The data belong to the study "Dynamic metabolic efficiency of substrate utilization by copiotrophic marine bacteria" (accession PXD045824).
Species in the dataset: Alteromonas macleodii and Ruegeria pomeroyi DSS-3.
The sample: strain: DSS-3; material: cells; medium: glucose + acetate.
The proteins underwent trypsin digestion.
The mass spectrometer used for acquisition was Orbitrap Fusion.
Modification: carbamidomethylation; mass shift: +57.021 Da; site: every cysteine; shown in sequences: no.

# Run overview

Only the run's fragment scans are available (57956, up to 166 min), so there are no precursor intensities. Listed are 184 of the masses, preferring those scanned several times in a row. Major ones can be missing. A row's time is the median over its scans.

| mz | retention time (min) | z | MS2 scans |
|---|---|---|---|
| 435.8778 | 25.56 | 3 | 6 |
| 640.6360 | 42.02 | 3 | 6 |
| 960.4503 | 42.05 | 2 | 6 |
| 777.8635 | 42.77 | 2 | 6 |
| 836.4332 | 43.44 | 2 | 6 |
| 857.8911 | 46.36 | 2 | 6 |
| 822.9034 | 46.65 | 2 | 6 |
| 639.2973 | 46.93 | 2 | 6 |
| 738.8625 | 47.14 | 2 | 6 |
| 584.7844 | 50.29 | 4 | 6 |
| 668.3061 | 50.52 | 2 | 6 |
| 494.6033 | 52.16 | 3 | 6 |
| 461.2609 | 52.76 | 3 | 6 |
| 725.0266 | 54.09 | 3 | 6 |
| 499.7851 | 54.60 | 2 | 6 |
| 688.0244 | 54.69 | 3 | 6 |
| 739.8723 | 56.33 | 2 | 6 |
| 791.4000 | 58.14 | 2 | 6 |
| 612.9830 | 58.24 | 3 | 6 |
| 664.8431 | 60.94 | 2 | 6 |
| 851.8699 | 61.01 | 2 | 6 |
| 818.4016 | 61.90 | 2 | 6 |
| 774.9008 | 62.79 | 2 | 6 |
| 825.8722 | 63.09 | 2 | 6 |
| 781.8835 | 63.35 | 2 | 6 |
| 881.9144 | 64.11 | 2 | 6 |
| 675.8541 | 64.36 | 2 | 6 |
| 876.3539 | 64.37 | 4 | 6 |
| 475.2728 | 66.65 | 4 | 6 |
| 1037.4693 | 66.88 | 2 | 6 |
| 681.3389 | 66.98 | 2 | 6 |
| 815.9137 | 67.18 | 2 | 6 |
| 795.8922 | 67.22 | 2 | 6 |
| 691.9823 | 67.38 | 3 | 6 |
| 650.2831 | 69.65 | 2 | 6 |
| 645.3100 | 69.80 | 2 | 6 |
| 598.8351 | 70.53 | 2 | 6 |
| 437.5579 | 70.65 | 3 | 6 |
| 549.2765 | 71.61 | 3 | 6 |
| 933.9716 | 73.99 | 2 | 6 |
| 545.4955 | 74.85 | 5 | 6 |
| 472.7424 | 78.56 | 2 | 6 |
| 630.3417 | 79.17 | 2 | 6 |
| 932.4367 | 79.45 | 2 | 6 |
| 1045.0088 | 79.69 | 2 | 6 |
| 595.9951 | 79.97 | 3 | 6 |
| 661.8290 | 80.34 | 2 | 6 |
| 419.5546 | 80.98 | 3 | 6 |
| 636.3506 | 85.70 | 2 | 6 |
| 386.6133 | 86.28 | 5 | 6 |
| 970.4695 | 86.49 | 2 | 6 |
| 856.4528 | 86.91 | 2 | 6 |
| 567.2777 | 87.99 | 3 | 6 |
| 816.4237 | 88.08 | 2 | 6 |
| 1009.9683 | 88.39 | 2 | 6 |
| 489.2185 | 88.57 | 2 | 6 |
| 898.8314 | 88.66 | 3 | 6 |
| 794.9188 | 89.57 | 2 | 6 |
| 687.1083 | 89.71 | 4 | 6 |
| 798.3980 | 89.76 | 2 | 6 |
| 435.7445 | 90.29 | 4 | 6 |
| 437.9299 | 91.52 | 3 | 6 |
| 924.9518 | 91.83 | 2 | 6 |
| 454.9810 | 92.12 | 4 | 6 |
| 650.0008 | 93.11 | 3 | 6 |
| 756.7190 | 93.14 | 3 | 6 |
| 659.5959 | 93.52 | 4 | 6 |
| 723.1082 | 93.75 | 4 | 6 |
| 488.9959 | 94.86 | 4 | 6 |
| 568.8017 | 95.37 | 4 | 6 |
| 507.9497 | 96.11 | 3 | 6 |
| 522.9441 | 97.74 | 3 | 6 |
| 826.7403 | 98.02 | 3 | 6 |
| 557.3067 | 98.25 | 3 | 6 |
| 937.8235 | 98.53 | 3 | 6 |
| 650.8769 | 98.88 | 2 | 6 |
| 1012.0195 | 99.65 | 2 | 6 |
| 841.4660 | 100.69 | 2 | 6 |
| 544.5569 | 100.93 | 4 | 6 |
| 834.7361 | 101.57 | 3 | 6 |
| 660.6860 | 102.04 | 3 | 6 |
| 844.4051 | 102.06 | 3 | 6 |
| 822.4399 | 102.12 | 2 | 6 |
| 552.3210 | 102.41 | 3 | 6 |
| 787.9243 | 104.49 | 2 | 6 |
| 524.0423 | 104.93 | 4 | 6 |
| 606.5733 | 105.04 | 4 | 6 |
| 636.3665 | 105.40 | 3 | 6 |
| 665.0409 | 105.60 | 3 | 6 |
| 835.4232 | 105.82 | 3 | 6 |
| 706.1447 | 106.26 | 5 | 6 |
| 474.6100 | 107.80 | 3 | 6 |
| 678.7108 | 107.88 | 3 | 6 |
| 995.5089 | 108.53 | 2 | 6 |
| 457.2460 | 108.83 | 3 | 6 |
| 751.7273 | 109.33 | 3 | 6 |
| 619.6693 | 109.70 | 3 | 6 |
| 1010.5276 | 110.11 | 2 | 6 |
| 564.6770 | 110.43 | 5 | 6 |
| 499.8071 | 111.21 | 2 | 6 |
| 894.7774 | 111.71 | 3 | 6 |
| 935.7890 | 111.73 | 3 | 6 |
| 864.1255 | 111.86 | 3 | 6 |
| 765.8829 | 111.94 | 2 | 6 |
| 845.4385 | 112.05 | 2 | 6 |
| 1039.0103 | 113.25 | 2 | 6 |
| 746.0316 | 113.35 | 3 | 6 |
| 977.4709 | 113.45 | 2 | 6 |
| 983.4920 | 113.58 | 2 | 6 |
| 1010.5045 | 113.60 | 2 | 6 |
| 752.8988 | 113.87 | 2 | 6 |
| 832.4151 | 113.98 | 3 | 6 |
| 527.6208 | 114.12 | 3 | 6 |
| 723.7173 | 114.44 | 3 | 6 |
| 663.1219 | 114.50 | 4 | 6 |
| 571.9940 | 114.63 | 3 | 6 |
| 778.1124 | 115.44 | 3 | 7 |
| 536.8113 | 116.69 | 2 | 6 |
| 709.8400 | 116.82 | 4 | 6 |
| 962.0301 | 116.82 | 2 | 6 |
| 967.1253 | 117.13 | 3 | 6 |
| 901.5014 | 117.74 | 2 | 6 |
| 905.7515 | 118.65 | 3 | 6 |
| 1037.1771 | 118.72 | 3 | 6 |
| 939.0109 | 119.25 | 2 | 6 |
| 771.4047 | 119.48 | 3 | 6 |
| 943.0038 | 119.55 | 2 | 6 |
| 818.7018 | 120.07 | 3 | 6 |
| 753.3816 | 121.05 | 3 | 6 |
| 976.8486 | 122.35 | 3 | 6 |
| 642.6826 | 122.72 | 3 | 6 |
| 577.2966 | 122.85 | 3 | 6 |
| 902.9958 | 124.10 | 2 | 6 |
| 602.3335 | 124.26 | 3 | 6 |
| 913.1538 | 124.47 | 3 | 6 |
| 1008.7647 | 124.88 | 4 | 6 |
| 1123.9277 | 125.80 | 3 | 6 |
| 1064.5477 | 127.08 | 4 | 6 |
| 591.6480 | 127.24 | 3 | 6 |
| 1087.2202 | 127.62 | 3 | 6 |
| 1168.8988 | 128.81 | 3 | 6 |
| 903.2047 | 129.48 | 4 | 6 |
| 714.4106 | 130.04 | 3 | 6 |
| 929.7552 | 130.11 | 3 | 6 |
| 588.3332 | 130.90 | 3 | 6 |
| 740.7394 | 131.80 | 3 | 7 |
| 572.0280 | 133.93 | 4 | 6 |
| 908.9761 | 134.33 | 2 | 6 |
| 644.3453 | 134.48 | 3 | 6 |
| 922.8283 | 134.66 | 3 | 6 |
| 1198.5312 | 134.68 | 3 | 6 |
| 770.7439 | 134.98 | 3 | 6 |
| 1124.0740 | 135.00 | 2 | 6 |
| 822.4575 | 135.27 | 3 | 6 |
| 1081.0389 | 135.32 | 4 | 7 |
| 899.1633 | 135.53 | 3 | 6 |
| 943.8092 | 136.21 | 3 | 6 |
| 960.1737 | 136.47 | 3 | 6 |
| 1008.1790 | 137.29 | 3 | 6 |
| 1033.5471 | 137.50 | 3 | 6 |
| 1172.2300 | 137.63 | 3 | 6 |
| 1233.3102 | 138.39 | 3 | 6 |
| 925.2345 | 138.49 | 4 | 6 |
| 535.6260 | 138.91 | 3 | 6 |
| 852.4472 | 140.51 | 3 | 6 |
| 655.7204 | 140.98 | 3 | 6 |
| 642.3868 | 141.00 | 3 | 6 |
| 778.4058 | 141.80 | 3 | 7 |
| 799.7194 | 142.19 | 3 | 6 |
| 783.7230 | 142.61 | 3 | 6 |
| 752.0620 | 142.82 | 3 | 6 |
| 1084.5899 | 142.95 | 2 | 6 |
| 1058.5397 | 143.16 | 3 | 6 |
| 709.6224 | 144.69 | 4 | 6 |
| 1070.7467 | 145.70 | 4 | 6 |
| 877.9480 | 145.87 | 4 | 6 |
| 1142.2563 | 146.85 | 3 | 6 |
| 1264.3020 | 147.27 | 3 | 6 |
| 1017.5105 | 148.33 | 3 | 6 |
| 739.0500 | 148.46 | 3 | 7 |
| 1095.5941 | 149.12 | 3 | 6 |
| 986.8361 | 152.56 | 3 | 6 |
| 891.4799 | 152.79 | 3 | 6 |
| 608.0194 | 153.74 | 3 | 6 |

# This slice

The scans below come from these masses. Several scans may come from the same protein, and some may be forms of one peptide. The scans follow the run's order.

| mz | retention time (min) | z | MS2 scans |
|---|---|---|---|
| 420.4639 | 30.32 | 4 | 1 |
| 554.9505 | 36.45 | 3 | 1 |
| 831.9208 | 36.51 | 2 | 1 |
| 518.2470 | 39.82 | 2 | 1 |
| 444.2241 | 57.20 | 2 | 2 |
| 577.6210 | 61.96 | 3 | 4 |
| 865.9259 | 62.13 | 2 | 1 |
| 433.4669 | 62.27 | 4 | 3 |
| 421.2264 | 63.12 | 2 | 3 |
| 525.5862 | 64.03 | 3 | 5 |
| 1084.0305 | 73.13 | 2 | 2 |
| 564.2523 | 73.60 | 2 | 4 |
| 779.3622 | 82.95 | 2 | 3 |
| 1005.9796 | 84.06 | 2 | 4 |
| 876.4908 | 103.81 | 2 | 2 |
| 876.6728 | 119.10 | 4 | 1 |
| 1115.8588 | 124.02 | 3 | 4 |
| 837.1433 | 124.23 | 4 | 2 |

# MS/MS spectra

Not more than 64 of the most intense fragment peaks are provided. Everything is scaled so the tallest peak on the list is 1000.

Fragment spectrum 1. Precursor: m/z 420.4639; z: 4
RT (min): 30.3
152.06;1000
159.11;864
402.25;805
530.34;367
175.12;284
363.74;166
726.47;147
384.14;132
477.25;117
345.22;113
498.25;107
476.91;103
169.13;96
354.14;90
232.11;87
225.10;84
Labelled peaks: y1 (175.12), y3 (345.22), y4 (402.25), y5 (530.34), y7 (726.47), y7^2 (363.74), y13^3 (498.25), a2 (159.11), int HS (225.10), int HSE (354.14)
Top candidate: SVHSEHM(ox)EPVKGGIR [very likely, 90%]
Source protein: Glutamate dehydrogenase (SPO1743, Q5LSM4)

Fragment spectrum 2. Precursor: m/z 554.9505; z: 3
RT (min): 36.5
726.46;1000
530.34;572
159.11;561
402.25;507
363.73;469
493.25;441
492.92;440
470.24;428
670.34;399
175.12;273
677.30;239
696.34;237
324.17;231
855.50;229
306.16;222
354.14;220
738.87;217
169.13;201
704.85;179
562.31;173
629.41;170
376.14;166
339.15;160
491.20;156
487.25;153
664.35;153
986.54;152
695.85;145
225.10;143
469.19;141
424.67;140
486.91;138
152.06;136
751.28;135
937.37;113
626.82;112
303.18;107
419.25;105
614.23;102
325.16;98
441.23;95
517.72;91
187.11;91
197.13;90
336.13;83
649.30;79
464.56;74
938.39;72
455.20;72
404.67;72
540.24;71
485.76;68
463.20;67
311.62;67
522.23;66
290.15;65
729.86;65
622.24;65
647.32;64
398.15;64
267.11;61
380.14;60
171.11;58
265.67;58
Against scan 1, the neutral mass is about 16.00 Da lighter. Shared peaks include that scan's y1, y4, y5, y7 and y7^2. Moved by the same mass, divided by the ion's charge: scan 1's y13^3 to 492.92.
Labelled peaks: y1 (175.12), y4 (402.25), y5 (530.34), y5^2 (265.67), y6 (629.41), y7 (726.46), y7^2 (363.73), y8 (855.50), y9 (986.54), y10^2 (562.31), y12^2 (670.34), y13^2 (738.87), y13^3 (492.92), b2 (187.11), b3 (324.17), b5 (540.24), b6 (677.30), b6^2 (339.15), b7^2 (404.67), b8^2 (469.19), b9^2 (517.72), y8-H2O^2 (419.25), y13-H2O^2 (729.86), b3-H2O (306.16), b5-H2O (522.23), a2 (159.11), a6 (649.30), int PV-CO (169.13), int GI (171.11), int PV (197.13), int HS (225.10), int EH (267.11), int HSE-H2O (336.13), int HSE (354.14), int EHM-H2O (380.14), int EHM (398.15), int HSEH (491.20), y13^3 13C (493.25)
Top candidate: SVHSEHMEPVKGGIR [near certain, 99%]
Source protein: Glutamate dehydrogenase (SPO1743, Q5LSM4)

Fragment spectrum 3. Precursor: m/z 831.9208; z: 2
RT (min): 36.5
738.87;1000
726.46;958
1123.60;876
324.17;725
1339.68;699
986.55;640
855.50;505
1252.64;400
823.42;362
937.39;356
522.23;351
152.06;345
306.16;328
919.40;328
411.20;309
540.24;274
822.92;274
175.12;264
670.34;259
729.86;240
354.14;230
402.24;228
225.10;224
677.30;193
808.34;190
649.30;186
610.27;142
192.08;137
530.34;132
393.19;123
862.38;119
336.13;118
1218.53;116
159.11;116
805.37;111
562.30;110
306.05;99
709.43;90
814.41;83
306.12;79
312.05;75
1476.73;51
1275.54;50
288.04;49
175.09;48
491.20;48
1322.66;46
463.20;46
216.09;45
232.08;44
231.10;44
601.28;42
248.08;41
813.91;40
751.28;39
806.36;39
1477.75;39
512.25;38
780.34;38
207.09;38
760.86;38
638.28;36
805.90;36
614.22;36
Same neutral mass as scan 2, at another charge and at about the same time. Shared peaks include that scan's y4, y5, y7, y8, y9, y10^2, y12^2 and y13^2.
Labelled peaks: y1 (175.12), y4 (402.24), y5 (530.34), y7 (726.46), y8 (855.50), y9 (986.55), y10 (1123.60), y10^2 (562.30), y11 (1252.64), y12 (1339.68), y12^2 (670.34), y13 (1476.73), y13^2 (738.87), b3 (324.17), b4 (411.20), b5 (540.24), b6 (677.30), b7 (808.34), b8 (937.39), y7-NH3 (709.43), y12-NH3 (1322.66), y13-H2O^2 (729.86), b3-H2O (306.16), b4-H2O (393.19), b5-H2O (522.23), a2 (159.11), a5 (512.25), a6 (649.30), a7 (780.34), precursor-H2O^2 (822.92), int HS-H2O (207.09), int HS (225.10), int HSE-H2O (336.13), int HSE (354.14), int HSEH (491.20), precursor-H2O^2 13C (823.42)
Top candidate: SVHSEHMEPVKGGIR [near certain, 99%]
Source protein: Glutamate dehydrogenase (SPO1743, Q5LSM4)

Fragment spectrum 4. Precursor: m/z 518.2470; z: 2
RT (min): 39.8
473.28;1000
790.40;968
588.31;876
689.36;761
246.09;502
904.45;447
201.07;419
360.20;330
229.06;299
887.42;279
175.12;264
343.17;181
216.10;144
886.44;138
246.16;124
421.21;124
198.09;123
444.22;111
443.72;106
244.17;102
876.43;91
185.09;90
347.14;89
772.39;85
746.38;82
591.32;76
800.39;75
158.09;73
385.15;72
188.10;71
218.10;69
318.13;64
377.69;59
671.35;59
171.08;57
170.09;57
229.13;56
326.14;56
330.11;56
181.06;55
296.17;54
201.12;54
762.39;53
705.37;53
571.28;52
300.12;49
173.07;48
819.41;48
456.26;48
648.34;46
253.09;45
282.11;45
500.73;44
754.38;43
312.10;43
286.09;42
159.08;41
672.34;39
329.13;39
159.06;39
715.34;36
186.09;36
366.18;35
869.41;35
Labelled peaks: y1 (175.12), y2 (246.16), y3 (360.20), y4 (473.28), y5 (588.31), y6 (689.36), y7 (790.40), y8 (904.45), b2 (246.09), b3 (347.14), y1-NH3 (158.09), y2-NH3 (229.13), y3-NH3 (343.17), y4-NH3 (456.26), y5-NH3 (571.28), y6-H2O (671.35), y7-H2O (772.39), y8-H2O (886.44), y8-NH3 (887.42), y8-H2O^2 (443.72), y8-NH3^2 (444.22), b2-NH3 (229.06), b3-H2O (329.13), b3-NH3 (330.11), a2 (218.10), int NA (186.09), int TTD-H2O (300.12), int TTD (318.13)
Top candidate: MNTTDINAR [near certain, 99%]
Source protein: Glutamate dehydrogenase (SPO1743, Q5LSM4)
Likely co-fragmented peptide: GTGGGGGPAFTR (2+, m/z 517.75): b2 (159.08), b3 (216.10), y5 (591.32), y6 (648.34), y7 (705.37), y8 (762.39), y9 (819.41), y10 (876.43)

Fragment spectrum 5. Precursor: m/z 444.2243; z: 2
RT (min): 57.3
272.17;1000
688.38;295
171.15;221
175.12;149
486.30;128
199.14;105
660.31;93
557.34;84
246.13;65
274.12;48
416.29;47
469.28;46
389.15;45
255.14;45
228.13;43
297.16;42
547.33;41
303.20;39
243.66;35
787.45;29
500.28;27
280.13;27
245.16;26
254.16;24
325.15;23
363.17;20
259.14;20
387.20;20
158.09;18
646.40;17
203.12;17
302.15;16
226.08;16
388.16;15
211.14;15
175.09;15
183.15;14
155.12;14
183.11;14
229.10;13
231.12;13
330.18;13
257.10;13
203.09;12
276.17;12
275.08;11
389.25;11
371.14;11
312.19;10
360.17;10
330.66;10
Labelled peaks: y1 (175.12), y2 (272.17), y3 (387.20), y4 (500.28), y5 (660.31), y5^2 (330.66), b3 (228.13), b4 (388.16), y1-NH3 (158.09), y2-H2O (254.16), y2-NH3 (255.14), a4 (360.17), int LC-CO (246.13), int LC (274.12), int CID (389.15)
Top candidate: GGLCIDPR [near certain, 99%]
Source protein: Glutamate dehydrogenase (SPO1743, Q5LSM4)
Likely co-fragmented peptide: VVMAPLTR (2+, m/z 443.76): b2 (199.14), y2 (276.17), b3 (330.18), y3 (389.25), y4 (486.30), y5 (557.34), y6 (688.38), y7 (787.45)

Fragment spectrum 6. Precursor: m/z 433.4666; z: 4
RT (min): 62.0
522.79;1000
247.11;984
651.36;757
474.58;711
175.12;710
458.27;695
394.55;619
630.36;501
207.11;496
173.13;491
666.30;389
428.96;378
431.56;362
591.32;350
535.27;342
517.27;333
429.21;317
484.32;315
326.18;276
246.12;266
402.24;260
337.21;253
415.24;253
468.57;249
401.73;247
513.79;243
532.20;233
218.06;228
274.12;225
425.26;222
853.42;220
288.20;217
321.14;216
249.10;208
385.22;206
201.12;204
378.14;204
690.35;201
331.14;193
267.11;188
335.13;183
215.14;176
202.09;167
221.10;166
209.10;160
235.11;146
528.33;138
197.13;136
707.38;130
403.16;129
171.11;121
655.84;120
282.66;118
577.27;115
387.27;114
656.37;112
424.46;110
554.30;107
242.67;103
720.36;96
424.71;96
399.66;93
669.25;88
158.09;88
Labelled peaks: y1 (175.12), y5^2 (337.21), y6^2 (401.73), y7^2 (458.27), y8^2 (522.79), y9^2 (591.32), y9^3 (394.55), y10^2 (655.84), y11^2 (720.36), y1-NH3 (158.09), y3-NH3 (415.24), y4-NH3 (528.33), y8-H2O^2 (513.79), b2-H2O (274.12), b3-H2O (403.16), b4-H2O (532.20), b5-H2O^2 (335.13), b6-H2O^2 (399.66), precursor-H2O^4 (428.96), precursor-NH3^4 (429.21)
Top candidate: QYEEHELEQITRR [near certain, 99%]
Source protein: Glutamate dehydrogenase (SPO1743, Q5LSM4)

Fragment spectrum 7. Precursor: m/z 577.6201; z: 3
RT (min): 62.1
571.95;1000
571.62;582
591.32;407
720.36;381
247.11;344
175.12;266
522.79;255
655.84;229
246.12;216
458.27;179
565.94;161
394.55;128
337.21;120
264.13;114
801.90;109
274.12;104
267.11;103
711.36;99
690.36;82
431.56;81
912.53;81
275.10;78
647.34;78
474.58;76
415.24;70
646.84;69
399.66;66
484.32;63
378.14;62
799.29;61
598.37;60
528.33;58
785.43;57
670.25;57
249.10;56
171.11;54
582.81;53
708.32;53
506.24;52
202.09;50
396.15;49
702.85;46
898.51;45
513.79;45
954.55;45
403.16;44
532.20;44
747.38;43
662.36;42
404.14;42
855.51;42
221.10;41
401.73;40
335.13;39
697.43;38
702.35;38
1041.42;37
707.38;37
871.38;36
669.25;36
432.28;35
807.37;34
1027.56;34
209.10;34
Same neutral mass as scan 6, in a different charge state and at about the same time. The peaks in common include that scan's y1, y5^2, y6^2, y7^2, y8^2, y9^2, y10^2 and y11^2.
Labelled peaks: y1 (175.12), y5^2 (337.21), y6^2 (401.73), y7^2 (458.27), y8^2 (522.79), y9^2 (591.32), y10^2 (655.84), y11^2 (720.36), y12^2 (801.90), y3-NH3 (415.24), y4-NH3 (528.33), y6-NH3 (785.43), y7-NH3 (898.51), y8-NH3 (1027.56), y8-H2O^2 (513.79), y9-NH3^2 (582.81), y10-H2O^2 (646.84), y11-H2O^2 (711.36), b2-H2O (274.12), b2-NH3 (275.10), b3-H2O (403.16), b3-NH3 (404.14), b4-H2O (532.20), b5-NH3 (670.25), b5-H2O^2 (335.13), b6-NH3 (799.29), b6-H2O^2 (399.66), b8-NH3 (1041.42), a2 (264.13), precursor-H2O^3 (571.62), precursor-NH3^3 (571.95), int EH-H2O (249.10), int EH (267.11), int EEH-H2O (378.14), int EEH (396.15), y10-H2O^2 13C (647.34)
Top candidate: QYEEHELEQITRR [near certain, 99%]
Source protein: Glutamate dehydrogenase (SPO1743, Q5LSM4)

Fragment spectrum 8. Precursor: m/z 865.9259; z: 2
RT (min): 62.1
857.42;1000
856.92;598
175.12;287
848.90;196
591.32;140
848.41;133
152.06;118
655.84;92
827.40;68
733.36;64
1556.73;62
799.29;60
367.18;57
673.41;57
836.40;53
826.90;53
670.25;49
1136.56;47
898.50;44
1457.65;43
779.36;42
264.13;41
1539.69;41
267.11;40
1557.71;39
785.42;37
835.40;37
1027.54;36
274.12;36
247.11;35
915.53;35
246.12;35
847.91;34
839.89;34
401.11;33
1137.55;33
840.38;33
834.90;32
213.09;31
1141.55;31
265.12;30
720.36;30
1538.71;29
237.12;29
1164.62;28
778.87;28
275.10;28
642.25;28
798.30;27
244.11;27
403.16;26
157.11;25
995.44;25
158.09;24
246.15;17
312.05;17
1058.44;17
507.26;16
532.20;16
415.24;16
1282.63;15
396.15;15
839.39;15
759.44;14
Same neutral mass as scan 6, in a different charge state and at about the same time. The peaks in common include scan 6's y1, y9^2, y10^2 and y11^2.
Labelled peaks: y1 (175.12), y5 (673.41), y7 (915.53), y9^2 (591.32), y10^2 (655.84), y11^2 (720.36), b8 (1058.44), b12 (1556.73), b12^2 (778.87), y1-H2O (157.11), y1-NH3 (158.09), y3-NH3 (415.24), y6-NH3 (785.42), y7-NH3 (898.50), y8-NH3 (1027.54), y9-NH3 (1164.62), b2-H2O (274.12), b2-NH3 (275.10), b3-H2O (403.16), b4-H2O (532.20), b5-NH3 (670.25), b6-H2O (798.30), b6-NH3 (799.29), b12-H2O (1538.71), b12-NH3 (1539.69), a2 (264.13), precursor-H2O^2 (856.92), precursor-NH3^2 (857.42), int EH (267.11), int EEH (396.15), b12^2 13C (779.36)
Top candidate: QYEEHELEQITRR [near certain, 99%]
Source protein: Glutamate dehydrogenase (SPO1743, Q5LSM4)

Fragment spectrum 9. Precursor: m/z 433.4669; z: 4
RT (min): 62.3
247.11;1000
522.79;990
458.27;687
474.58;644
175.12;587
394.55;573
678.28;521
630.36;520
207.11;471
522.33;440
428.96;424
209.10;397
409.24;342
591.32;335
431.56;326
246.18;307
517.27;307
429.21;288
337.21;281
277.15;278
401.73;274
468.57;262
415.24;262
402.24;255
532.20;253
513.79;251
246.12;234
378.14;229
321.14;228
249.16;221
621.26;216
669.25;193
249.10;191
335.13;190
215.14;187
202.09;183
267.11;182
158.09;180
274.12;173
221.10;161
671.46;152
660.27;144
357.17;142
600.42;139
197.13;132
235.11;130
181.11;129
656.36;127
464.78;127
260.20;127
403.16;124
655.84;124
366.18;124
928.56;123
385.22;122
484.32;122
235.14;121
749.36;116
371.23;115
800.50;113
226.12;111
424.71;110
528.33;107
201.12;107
The same neutral mass as scan 7, at another charge and at about the same time. Shared peaks include that scan's y1, y5^2, y6^2, y7^2, y8^2, y9^2 and y10^2.
Labelled peaks: y1 (175.12), y5^2 (337.21), y6^2 (401.73), y7^2 (458.27), y8^2 (522.79), y9^2 (591.32), y9^3 (394.55), y10^2 (655.84), y1-NH3 (158.09), y3-NH3 (415.24), y4-NH3 (528.33), y8-H2O^2 (513.79), b2-H2O (274.12), b3-H2O (403.16), b4-H2O (532.20), b5-H2O^2 (335.13), precursor-H2O^4 (428.96), precursor-NH3^4 (429.21)
Top candidate: QYEEHELEQITRR [near certain, 99%]
Source protein: Glutamate dehydrogenase (SPO1743, Q5LSM4)

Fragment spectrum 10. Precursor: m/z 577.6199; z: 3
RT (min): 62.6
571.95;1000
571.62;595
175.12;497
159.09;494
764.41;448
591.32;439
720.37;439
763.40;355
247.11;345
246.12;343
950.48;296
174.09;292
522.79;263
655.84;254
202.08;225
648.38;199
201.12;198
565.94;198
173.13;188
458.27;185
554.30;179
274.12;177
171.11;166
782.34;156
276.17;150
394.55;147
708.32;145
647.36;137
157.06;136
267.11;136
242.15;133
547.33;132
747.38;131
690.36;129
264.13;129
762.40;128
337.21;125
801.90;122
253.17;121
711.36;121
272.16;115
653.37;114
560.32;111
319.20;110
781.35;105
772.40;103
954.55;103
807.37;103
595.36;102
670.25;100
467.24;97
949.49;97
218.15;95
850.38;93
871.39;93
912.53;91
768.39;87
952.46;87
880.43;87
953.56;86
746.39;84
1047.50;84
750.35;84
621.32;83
Same neutral mass as scan 6, in a different charge state. Recurring here: scan 6's y1, y5^2, y7^2, y8^2, y9^2, y10^2 and y11^2.
Labelled peaks: y1 (175.12), y5^2 (337.21), y7^2 (458.27), y8^2 (522.79), y9^2 (591.32), y10^2 (655.84), y11^2 (720.37), y12^2 (801.90), y11-H2O^2 (711.36), b2-H2O (274.12), b5-NH3 (670.25), a2 (264.13), precursor-H2O^3 (571.62), precursor-NH3^3 (571.95)
Top candidate: QYEEHELEQITRR [near certain, 99%]
Source protein: Glutamate dehydrogenase (SPO1743, Q5LSM4)

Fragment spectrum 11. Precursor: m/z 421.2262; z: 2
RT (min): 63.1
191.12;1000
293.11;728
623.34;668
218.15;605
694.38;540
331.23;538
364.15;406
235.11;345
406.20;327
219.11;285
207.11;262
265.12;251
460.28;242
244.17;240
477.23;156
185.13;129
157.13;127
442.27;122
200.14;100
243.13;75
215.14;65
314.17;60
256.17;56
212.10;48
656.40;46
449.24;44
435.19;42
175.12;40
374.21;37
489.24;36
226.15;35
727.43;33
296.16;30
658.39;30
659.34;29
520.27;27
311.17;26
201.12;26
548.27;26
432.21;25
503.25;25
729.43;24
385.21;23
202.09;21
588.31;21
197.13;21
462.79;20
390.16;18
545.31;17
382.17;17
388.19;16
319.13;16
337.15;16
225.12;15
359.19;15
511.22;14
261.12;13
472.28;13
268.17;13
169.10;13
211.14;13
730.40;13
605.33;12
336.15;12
Labelled peaks: y2 (218.15), y3 (331.23), y4 (460.28), y5 (623.34), y6 (694.38), b2 (219.11), b3 (382.17), b4 (511.22), y2-H2O (200.14), y2-NH3 (201.12), y4-H2O (442.27), y5-H2O (605.33), a2 (191.12), int LA-CO (157.13), int LA (185.13), int AY-CO (207.11), int EL-CO (215.14), int EL-H2O (225.12), int AY (235.11), int EL (243.13), int YE-CO (265.12), int YE (293.11), int ELA-H2O (296.16), int ELA (314.17), int AYE (364.15), int YEL-H2O (388.19), int YEL (406.20), int AYEL (477.23)
Top candidate: FAYELAK [near certain, 99%]
Source protein: Glutamate dehydrogenase (SPO1743, Q5LSM4)

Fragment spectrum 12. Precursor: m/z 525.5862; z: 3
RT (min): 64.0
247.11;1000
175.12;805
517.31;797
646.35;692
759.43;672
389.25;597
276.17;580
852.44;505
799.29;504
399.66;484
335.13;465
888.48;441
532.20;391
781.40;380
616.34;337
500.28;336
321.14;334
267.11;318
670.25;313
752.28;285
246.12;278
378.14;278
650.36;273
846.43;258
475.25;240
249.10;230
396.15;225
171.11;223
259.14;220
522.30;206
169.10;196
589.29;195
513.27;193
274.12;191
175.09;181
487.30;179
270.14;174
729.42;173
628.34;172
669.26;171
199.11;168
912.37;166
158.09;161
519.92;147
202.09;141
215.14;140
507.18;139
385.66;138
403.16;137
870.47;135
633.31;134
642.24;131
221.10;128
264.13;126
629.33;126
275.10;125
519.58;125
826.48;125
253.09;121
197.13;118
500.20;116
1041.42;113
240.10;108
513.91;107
Against scan 8, this peptide measures about 156.10 Da lighter. Shared peaks include that scan's y1. Moved by the same mass, divided by the ion's charge: scan 8's y5 to 517.31 (y4 here), y7 to 759.43 (y6 here), y9^2 to 513.27 (y8^2 here).
Labelled peaks: y1 (175.12), y2 (276.17), y3 (389.25), y4 (517.31), y5 (646.35), y6 (759.43), y7 (888.48), y8^2 (513.27), y1-NH3 (158.09), y2-NH3 (259.14), y4-NH3 (500.28), y5-H2O (628.34), y7-H2O (870.47), y10-H2O^2 (633.31), b2-H2O (274.12), b2-NH3 (275.10), b3-H2O (403.16), b4-H2O (532.20), b5-H2O (669.26), b5-NH3 (670.25), b5-H2O^2 (335.13), b6-NH3 (799.29), b6-H2O^2 (399.66), b7-NH3 (912.37), b8-NH3 (1041.42), a2 (264.13), precursor-H2O^3 (519.58), int IT-H2O (197.13), int IT (215.14), int EH-H2O (249.10), int EH (267.11), int EEH-H2O (378.14), int EEH (396.15), precursor-H2O^3 13C (519.92)
Top candidate: QYEEHELEQITR [near certain, 99%]
Source protein: Glutamate dehydrogenase (SPO1743, Q5LSM4)

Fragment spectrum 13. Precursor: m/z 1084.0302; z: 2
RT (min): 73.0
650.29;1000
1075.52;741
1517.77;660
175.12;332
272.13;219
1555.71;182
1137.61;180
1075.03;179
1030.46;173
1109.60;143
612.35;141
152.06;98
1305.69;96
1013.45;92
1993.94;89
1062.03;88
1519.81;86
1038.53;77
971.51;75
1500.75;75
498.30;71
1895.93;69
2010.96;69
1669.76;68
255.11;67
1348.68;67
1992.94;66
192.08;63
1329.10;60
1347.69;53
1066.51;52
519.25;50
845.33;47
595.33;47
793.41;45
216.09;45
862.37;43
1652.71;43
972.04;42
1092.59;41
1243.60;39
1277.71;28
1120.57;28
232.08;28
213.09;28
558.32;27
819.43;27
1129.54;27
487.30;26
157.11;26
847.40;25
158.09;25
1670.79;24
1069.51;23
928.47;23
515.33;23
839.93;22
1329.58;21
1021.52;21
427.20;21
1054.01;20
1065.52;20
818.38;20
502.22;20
Labelled peaks: y1 (175.12), y5 (519.25), y6 (650.29), y8 (862.37), y10 (1030.46), y11 (1129.54), y15 (1555.71), y16 (1669.76), y18 (1895.93), y19 (2010.96), b2 (272.13), b4 (498.30), b5 (612.35), b9 (1038.53), b10 (1137.61), b12 (1305.69), b14 (1517.77), b19 (1992.94), y1-H2O (157.11), y1-NH3 (158.09), y5-NH3 (502.22), y19-NH3 (1993.94), b2-NH3 (255.11), b10-NH3 (1120.57), b14-NH3 (1500.75), a10 (1109.60), precursor-H2O^2 (1075.03), precursor-NH3^2 (1075.52), int PD (213.09), int NPSQ (427.20)
Top candidate: RDLINPSQNVPAPDMGTGER [near certain, 99%]
Source protein: Glutamate dehydrogenase (SPO1743, Q5LSM4)

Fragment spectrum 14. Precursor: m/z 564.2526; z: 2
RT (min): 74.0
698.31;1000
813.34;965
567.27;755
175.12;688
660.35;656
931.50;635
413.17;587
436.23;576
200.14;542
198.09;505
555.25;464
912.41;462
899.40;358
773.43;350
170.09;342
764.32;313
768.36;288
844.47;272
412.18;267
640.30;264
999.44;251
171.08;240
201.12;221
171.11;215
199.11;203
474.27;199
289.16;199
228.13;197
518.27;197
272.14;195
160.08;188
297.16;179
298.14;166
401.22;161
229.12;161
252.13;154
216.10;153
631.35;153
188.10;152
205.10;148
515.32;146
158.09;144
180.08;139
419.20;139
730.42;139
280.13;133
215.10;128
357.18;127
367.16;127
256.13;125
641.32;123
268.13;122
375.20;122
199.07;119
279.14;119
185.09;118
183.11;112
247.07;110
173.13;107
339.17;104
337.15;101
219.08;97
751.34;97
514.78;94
Labelled peaks: y1 (175.12), y2 (289.16), y3 (436.23), y4 (567.27), y5 (698.31), y6 (813.34), y7 (912.41), y8 (999.44), b2 (216.10), y1-NH3 (158.09), y2-NH3 (272.14), y3-NH3 (419.20), b2-H2O (198.09), b2-NH3 (199.07), b3-H2O (297.16), b3-NH3 (298.14), b4-H2O (412.18), b4-NH3 (413.17), a2 (188.10), precursor-H2O^2 (555.25), int VD (215.10), int DM-CO (219.08), int DM (247.07)
Top candidate: QSVDMMFNR [near certain, 99%]
Source protein: Glutamate dehydrogenase (SPO1743, Q5LSM4)
Likely co-fragmented peptide: RESEFDPVVISGAGAR (3+, m/z 563.96): y6 (518.27), y7 (631.35), y8 (730.42), b6 (764.32)

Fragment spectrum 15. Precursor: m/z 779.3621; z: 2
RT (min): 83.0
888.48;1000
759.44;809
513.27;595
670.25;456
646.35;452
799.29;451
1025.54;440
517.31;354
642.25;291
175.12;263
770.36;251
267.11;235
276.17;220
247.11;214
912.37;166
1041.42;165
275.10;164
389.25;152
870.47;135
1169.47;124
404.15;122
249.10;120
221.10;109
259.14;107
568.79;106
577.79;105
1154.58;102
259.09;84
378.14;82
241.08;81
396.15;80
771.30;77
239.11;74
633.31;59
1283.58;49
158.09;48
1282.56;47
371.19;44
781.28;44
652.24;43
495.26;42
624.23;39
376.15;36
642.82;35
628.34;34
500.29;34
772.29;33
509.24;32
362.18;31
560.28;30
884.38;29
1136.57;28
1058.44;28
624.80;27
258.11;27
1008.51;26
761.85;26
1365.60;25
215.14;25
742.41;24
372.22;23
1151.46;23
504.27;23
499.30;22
Relative to scan 12, the neutral mass is about 17.03 Da lighter. Shared peaks include scan 12's y1, y2, y3, y4, y5, y6, y7 and y8^2.
Labelled peaks: y1 (175.12), y2 (276.17), y3 (389.25), y4 (517.31), y5 (646.35), y6 (759.44), y7 (888.48), y8 (1025.54), y8^2 (513.27), y9 (1154.58), y9^2 (577.79), b2 (275.10), b3 (404.15), b5 (670.25), b6 (799.29), b7 (912.37), b8 (1041.42), b9 (1169.47), b10 (1282.56), y1-NH3 (158.09), y2-NH3 (259.14), y3-NH3 (372.22), y4-H2O (499.30), y5-H2O (628.34), y6-NH3 (742.41), y7-H2O (870.47), y8-NH3 (1008.51), y8-H2O^2 (504.27), y9-H2O (1136.57), y9-H2O^2 (568.79), y10-H2O^2 (633.31), b5-H2O (652.24), b6-H2O (781.28), b9-H2O (1151.46), b11-H2O (1365.60), a2 (247.11), a3 (376.15), a7 (884.38), precursor-H2O^2 (770.36), int IT (215.14), int EH-CO (239.11), int EE-H2O (241.08), int EH-H2O (249.10), int EQ (258.11), int EE (259.09), int EH (267.11), int LEQ (371.19), int EEH-H2O (378.14), int EEH (396.15), int EHEL (509.24)
Top candidate: (pyro)-QYEEHELEQITR [near certain, 99%]
Source protein: Glutamate dehydrogenase (SPO1743, Q5LSM4)

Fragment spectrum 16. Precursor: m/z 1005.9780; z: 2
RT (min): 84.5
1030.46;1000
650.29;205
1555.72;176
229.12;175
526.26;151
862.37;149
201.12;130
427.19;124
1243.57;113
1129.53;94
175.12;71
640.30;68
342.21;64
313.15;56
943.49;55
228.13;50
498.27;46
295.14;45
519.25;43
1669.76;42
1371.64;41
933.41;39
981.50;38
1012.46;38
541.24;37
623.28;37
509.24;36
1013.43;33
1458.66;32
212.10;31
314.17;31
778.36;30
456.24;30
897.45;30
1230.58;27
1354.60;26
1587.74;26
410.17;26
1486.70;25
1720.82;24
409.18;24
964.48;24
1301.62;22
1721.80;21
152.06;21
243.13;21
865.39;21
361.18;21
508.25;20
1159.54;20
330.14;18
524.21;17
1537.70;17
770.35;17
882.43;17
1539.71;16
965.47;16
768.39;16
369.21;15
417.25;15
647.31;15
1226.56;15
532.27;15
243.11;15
Compared with scan 13, this peptide measures about 156.10 Da lighter. Recurring here: that scan's y1, y5, y6, y8, y10, y11, y15 and y16. Moved by the same mass: that scan's b4 to 342.21 (b3 here), b5 to 456.24 (b4 here), b9 to 882.43 (b8 here), b10 to 981.50 (b9 here).
Labelled peaks: y1 (175.12), y3 (361.18), y5 (519.25), y6 (650.29), y8 (862.37), y9 (933.41), y10 (1030.46), y11 (1129.53), y12 (1243.57), y13 (1371.64), y14 (1458.66), y15 (1555.72), y15^2 (778.36), y16 (1669.76), b2 (229.12), b3 (342.21), b4 (456.24), b7 (768.39), b8 (882.43), b9 (981.50), y10-NH3 (1013.43), y13-NH3 (1354.60), y15-H2O (1537.70), b9-NH3 (964.48), a2 (201.12), int NP (212.10), int IN (228.13), int QN (243.11), int PSQ-H2O (295.14), int PSQ (313.15), int SQN (330.14), int NPSQ (427.19), int PSQNV (526.26)
Top candidate: DLINPSQNVPAPDMGTGER [near certain, 99%]
Source protein: Glutamate dehydrogenase (SPO1743, Q5LSM4)

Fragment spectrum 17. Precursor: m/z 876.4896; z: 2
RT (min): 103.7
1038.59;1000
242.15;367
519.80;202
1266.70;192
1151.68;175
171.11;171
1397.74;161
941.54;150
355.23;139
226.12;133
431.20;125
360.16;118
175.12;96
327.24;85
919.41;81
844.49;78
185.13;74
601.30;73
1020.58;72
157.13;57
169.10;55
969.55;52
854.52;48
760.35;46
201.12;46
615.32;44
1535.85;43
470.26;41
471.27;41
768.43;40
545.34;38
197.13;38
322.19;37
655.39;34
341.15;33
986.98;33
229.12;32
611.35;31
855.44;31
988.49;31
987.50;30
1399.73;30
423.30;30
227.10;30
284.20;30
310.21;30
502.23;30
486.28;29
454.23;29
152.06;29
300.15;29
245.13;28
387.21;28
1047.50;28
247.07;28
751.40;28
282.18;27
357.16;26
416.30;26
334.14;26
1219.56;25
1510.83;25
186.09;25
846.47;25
Labelled peaks: y1 (175.12), y3 (416.30), y4 (545.34), y7 (844.49), y8 (941.54), y8^2 (471.27), y9 (1038.59), y9^2 (519.80), y10 (1151.68), y11 (1266.70), y12 (1397.74), y13 (1510.83), b2 (171.11), b3 (242.15), b4 (355.23), b5 (486.28), b6 (601.30), y9-H2O (1020.58), a4 (327.24), int AL-CO (157.13), int AL (185.13), int LM (245.13), int MD (247.07), int VAL (284.20), int GLE (300.15), int LMD (360.16), int ALMD (431.20)
Top candidate: AVALMDLPPGLEEKIR [near certain, 99%]
Source protein: Glutamate dehydrogenase (SPO1743, Q5LSM4)
Likely co-fragmented peptide: DLPQMGQPALPELHSAGLNEALGDKPLCGGCGAK (4+, m/z 876.18): b2 (229.12), b4 (454.23), y9 (919.41), y10 (1047.50), y12 (1219.56)

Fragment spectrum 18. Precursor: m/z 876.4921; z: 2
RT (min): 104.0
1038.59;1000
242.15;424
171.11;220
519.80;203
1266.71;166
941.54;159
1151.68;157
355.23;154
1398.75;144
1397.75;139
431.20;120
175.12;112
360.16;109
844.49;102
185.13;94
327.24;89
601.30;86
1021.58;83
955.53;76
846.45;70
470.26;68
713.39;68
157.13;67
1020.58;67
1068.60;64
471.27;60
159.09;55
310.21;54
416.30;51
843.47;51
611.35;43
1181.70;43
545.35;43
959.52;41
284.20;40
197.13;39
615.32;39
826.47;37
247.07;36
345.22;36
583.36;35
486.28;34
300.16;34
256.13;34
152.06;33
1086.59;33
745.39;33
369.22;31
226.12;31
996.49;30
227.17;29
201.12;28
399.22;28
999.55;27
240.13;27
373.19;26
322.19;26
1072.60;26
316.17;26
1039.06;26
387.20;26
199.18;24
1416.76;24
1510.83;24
The same precursor as scan 17 and at about the same time. The peaks in common include scan 17's y8, y8^2, y9, y9^2, y10, y11, y12 and y13.
Labelled peaks: y1 (175.12), y3 (416.30), y7 (844.49), y8 (941.54), y8^2 (471.27), y9 (1038.59), y9^2 (519.80), y10 (1151.68), y11 (1266.71), y12 (1397.75), y13 (1510.83), b2 (171.11), b3 (242.15), b4 (355.23), b5 (486.28), b6 (601.30), y7-H2O (826.47), y9-H2O (1020.58), y9-NH3 (1021.58), a4 (327.24), int AL-CO (157.13), int AL (185.13), int MD (247.07), int VAL (284.20), int GLE (300.16), int ALM (316.17), int LMD (360.16), int ALMD (431.20), y12 13C (1398.75)
Top candidate: AVALMDLPPGLEEKIR [near certain, 99%]
Source protein: Glutamate dehydrogenase (SPO1743, Q5LSM4)

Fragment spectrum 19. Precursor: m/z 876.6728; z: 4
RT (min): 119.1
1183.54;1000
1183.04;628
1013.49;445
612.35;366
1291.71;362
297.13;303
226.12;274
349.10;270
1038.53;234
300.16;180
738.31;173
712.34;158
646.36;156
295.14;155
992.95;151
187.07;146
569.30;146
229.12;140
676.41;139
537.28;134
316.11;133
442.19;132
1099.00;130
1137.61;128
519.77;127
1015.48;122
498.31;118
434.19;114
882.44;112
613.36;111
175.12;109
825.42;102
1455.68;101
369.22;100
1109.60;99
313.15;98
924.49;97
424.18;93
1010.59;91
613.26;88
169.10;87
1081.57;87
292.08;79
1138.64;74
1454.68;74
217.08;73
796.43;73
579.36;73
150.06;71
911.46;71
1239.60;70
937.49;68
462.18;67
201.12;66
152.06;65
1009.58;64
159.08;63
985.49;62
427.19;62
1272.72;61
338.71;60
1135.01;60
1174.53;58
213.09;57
Labelled peaks: y1 (175.12), y4 (537.28), y17^2 (992.95), y19^2 (1099.00), y21^2 (1183.04), b4 (498.31), b5 (612.35), b7 (796.43), b8 (924.49), b9 (1038.53), b9^2 (519.77), b10^2 (569.30), y21-NH3^2 (1174.53), int PSQ-H2O (295.14), int IAD (300.16), int PSQ (313.15), int NPSQ (427.19), y21^2 13C (1183.54)
Top candidate: RDLINPSQNVPAPDMGTGEREMAWIADQYAR at M+2 [very likely, 90%]
Source protein: Glutamate dehydrogenase (SPO1743, Q5LSM4)

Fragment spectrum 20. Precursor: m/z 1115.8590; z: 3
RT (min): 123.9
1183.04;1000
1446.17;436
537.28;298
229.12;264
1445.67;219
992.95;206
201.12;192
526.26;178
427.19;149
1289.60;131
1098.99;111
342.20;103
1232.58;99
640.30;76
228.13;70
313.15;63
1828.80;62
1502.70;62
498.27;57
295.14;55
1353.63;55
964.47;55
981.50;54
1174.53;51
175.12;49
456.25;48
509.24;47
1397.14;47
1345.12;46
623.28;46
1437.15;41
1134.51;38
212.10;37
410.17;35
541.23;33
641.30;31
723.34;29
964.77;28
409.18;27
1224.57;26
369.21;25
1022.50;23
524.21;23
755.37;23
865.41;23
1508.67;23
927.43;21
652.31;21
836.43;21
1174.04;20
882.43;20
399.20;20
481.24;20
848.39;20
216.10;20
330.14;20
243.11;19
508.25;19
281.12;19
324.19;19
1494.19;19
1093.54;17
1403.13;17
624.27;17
Relative to scan 16, this peptide measures about 1334.61 Da heavier. Shared peaks include that scan's b2, b3, b4, b8, b9 and y1. Shifted by that mass, divided by the ion's charge: that scan's y15^2 to 1445.67 (y26^2 here).
Labelled peaks: y1 (175.12), y4 (537.28), y5 (652.31), y6 (723.34), y7 (836.43), y8 (1022.50), y9 (1093.54), y10 (1224.57), y11 (1353.63), y12^2 (755.37), y14^2 (848.39), y16^2 (927.43), y17^2 (992.95), y19^2 (1098.99), y20^2 (1134.51), y21^2 (1183.04), y22^2 (1232.58), y23^2 (1289.60), y25^2 (1397.14), y26^2 (1445.67), y27^2 (1502.70), b2 (229.12), b3 (342.20), b4 (456.25), b8 (882.43), b9 (981.50), y21-H2O^2 (1174.04), y21-NH3^2 (1174.53), y24-NH3^2 (1345.12), y26-NH3^2 (1437.15), y27-NH3^2 (1494.19), b3-H2O (324.19), b8-NH3 (865.41), b9-NH3 (964.47), a2 (201.12), int NP (212.10), int SQ (216.10), int IN (228.13), int QN (243.11), int PSQ-H2O (295.14), int PSQ (313.15), int SQN (330.14), int NPSQ (427.19), int PSQNV (526.26), y26^2 13C (1446.17)
Top candidate: DLINPSQNVPAPDMGTGEREMAWIADQYAR [near certain, 99%]
Source protein: Glutamate dehydrogenase (SPO1743, Q5LSM4)

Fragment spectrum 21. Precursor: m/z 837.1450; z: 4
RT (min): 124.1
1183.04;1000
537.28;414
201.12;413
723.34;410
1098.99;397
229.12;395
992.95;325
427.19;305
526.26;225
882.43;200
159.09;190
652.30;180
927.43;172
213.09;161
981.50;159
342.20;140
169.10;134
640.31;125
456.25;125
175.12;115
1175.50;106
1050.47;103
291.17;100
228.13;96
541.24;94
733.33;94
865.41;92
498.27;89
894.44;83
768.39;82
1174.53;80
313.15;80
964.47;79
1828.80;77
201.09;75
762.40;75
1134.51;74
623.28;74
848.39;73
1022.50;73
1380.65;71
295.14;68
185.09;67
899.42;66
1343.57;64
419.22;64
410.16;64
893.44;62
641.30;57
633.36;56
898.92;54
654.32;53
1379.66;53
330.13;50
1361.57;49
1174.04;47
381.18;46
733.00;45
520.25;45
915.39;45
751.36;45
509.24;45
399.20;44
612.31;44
Same neutral mass as scan 20, at another charge and at about the same time. Recurring here: that scan's y6, y8, y14^2, y16^2, y17^2, y19^2, y20^2 and y21^2.
Labelled peaks: y1 (175.12), y4 (537.28), y5 (652.30), y6 (723.34), y8 (1022.50), y14^2 (848.39), y15^2 (898.92), y16^2 (927.43), y17^2 (992.95), y18^2 (1050.47), y19^2 (1098.99), y19^3 (733.00), y20^2 (1134.51), y21^2 (1183.04), b2 (229.12), b3 (342.20), b4 (456.25), b7 (768.39), b8 (882.43), b9 (981.50), y4-NH3 (520.25), y21-H2O^2 (1174.04), y21-NH3^2 (1174.53), b7-NH3 (751.36), b8-NH3 (865.41), b9-NH3 (964.47), a2 (201.12), int PA (169.10), int PS (185.09), int PD (213.09), int IN (228.13), int PSQ-H2O (295.14), int PSQ (313.15), int PAPD (381.18), int NPSQ (427.19), int PSQNV (526.26), immonium W (159.09), y19^3 13C (733.33), y15^2 13C (899.42)
Top candidate: DLINPSQNVPAPDMGTGEREMAWIADQYAR [near certain, 99%]
Source protein: Glutamate dehydrogenase (SPO1743, Q5LSM4)

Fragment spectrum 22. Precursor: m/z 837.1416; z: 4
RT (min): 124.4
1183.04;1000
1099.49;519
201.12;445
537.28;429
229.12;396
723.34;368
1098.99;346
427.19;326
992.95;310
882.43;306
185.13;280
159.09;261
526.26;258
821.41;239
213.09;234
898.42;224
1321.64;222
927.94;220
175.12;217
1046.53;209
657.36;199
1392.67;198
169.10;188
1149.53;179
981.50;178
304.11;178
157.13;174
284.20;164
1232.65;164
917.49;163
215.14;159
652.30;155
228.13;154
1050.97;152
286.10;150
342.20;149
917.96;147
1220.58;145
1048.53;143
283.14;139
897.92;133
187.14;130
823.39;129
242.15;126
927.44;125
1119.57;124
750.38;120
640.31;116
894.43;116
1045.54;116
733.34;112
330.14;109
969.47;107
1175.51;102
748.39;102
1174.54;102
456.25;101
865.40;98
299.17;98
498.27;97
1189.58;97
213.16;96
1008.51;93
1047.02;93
Same precursor as scan 21 and at about the same time. Recurring here: that scan's y1, y4, y5, y6, y16^2, y17^2, y19^2 and y21^2.
Labelled peaks: y1 (175.12), y4 (537.28), y5 (652.30), y6 (723.34), y16^2 (927.44), y17^2 (992.95), y19^2 (1098.99), y21^2 (1183.04), b2 (229.12), b3 (342.20), b4 (456.25), b8 (882.43), b9 (981.50), y21-NH3^2 (1174.54), b7-H2O (750.38), b8-NH3 (865.40), a2 (201.12), int IA-CO (157.13), int PA (169.10), int IA (185.13), int PD (213.09), int IN (228.13), int NPSQ (427.19), int PSQNV (526.26), immonium W (159.09), y16^2 13C (927.94), y19^2 13C (1099.49)
Top candidate: DLINPSQNVPAPDMGTGEREMAWIADQYAR [very likely, 90%]
Source protein: Glutamate dehydrogenase (SPO1743, Q5LSM4)

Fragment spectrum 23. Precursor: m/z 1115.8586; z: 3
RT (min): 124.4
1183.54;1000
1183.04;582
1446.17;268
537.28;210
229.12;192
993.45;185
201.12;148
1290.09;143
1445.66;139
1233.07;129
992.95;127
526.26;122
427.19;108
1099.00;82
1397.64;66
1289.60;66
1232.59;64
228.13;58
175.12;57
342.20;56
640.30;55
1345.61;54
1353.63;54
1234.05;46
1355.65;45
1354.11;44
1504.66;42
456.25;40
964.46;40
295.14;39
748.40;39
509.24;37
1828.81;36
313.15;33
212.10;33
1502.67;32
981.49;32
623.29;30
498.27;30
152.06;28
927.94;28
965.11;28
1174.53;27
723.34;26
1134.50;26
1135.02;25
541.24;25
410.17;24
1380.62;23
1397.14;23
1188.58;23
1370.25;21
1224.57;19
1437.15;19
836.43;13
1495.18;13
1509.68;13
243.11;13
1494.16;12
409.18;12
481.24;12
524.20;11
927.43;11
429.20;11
Same precursor as scan 20. Shared peaks include scan 20's y19^2, y20^2, y21^2, y22^2, y23^2, y25^2, y26^2 and y27^2.
Labelled peaks: y1 (175.12), y4 (537.28), y6 (723.34), y7 (836.43), y10 (1224.57), y11 (1353.63), y16^2 (927.43), y17^2 (992.95), y19^2 (1099.00), y20^2 (1134.50), y21^2 (1183.04), y22^2 (1232.59), y23^2 (1289.60), y25^2 (1397.14), y26^2 (1445.66), y27^2 (1502.67), b2 (229.12), b3 (342.20), b4 (456.25), b9 (981.49), y21-NH3^2 (1174.53), y26-NH3^2 (1437.15), y27-NH3^2 (1494.16), b9-NH3 (964.46), a2 (201.12), int NP (212.10), int IN (228.13), int QN (243.11), int PSQ-H2O (295.14), int PSQ (313.15), int NPSQ (427.19), int PSQNV (526.26), y17^2 13C (993.45), y21^2 13C (1183.54), y23^2 13C (1290.09), y25^2 13C (1397.64), y26^2 13C (1446.17)
Top candidate: DLINPSQNVPAPDMGTGEREMAWIADQYAR [near certain, 99%]
Source protein: Glutamate dehydrogenase (SPO1743, Q5LSM4)

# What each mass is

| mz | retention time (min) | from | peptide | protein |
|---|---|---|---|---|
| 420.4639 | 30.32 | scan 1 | SVHSEHM(ox)EPVKGGIR | Glutamate dehydrogenase (Q5LSM4) |
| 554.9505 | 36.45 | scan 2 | SVHSEHMEPVKGGIR | Glutamate dehydrogenase (Q5LSM4) |
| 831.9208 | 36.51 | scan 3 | SVHSEHMEPVKGGIR | Glutamate dehydrogenase (Q5LSM4) |
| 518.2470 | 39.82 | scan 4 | MNTTDINAR | Glutamate dehydrogenase (Q5LSM4) |
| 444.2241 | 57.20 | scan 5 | GGLCIDPR | Glutamate dehydrogenase (Q5LSM4) |
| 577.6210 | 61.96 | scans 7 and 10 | QYEEHELEQITRR | Glutamate dehydrogenase (Q5LSM4) |
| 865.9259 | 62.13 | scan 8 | QYEEHELEQITRR | Glutamate dehydrogenase (Q5LSM4) |
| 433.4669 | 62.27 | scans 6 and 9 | QYEEHELEQITRR | Glutamate dehydrogenase (Q5LSM4) |
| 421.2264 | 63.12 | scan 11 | FAYELAK | Glutamate dehydrogenase (Q5LSM4) |
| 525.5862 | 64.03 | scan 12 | QYEEHELEQITR | Glutamate dehydrogenase (Q5LSM4) |
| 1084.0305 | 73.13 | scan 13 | RDLINPSQNVPAPDMGTGER | Glutamate dehydrogenase (Q5LSM4) |
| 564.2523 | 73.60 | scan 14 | QSVDMMFNR | Glutamate dehydrogenase (Q5LSM4) |
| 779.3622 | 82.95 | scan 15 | (pyro)-QYEEHELEQITR | Glutamate dehydrogenase (Q5LSM4) |
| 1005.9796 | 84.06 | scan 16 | DLINPSQNVPAPDMGTGER | Glutamate dehydrogenase (Q5LSM4) |
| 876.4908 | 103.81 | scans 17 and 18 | AVALMDLPPGLEEKIR | Glutamate dehydrogenase (Q5LSM4) |
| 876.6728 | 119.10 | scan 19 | RDLINPSQNVPAPDMGTGEREMAWIADQYAR at M+2 | Glutamate dehydrogenase (Q5LSM4) |
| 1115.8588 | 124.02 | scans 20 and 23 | DLINPSQNVPAPDMGTGEREMAWIADQYAR | Glutamate dehydrogenase (Q5LSM4) |
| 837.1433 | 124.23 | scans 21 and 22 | DLINPSQNVPAPDMGTGEREMAWIADQYAR | Glutamate dehydrogenase (Q5LSM4) |

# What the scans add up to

- Scans 1, 2, 3, 4, 5, 6, 7, 8, 9, 10, 11, 12, 13, 14, 15, 16, 17, 18, 19, 20, 21, 22 and 23: 12 peptides of Glutamate dehydrogenase (SPO1743, Q5LSM4). These scans cover residues 11-35, 61-75 and 108-175 of its 476 residues.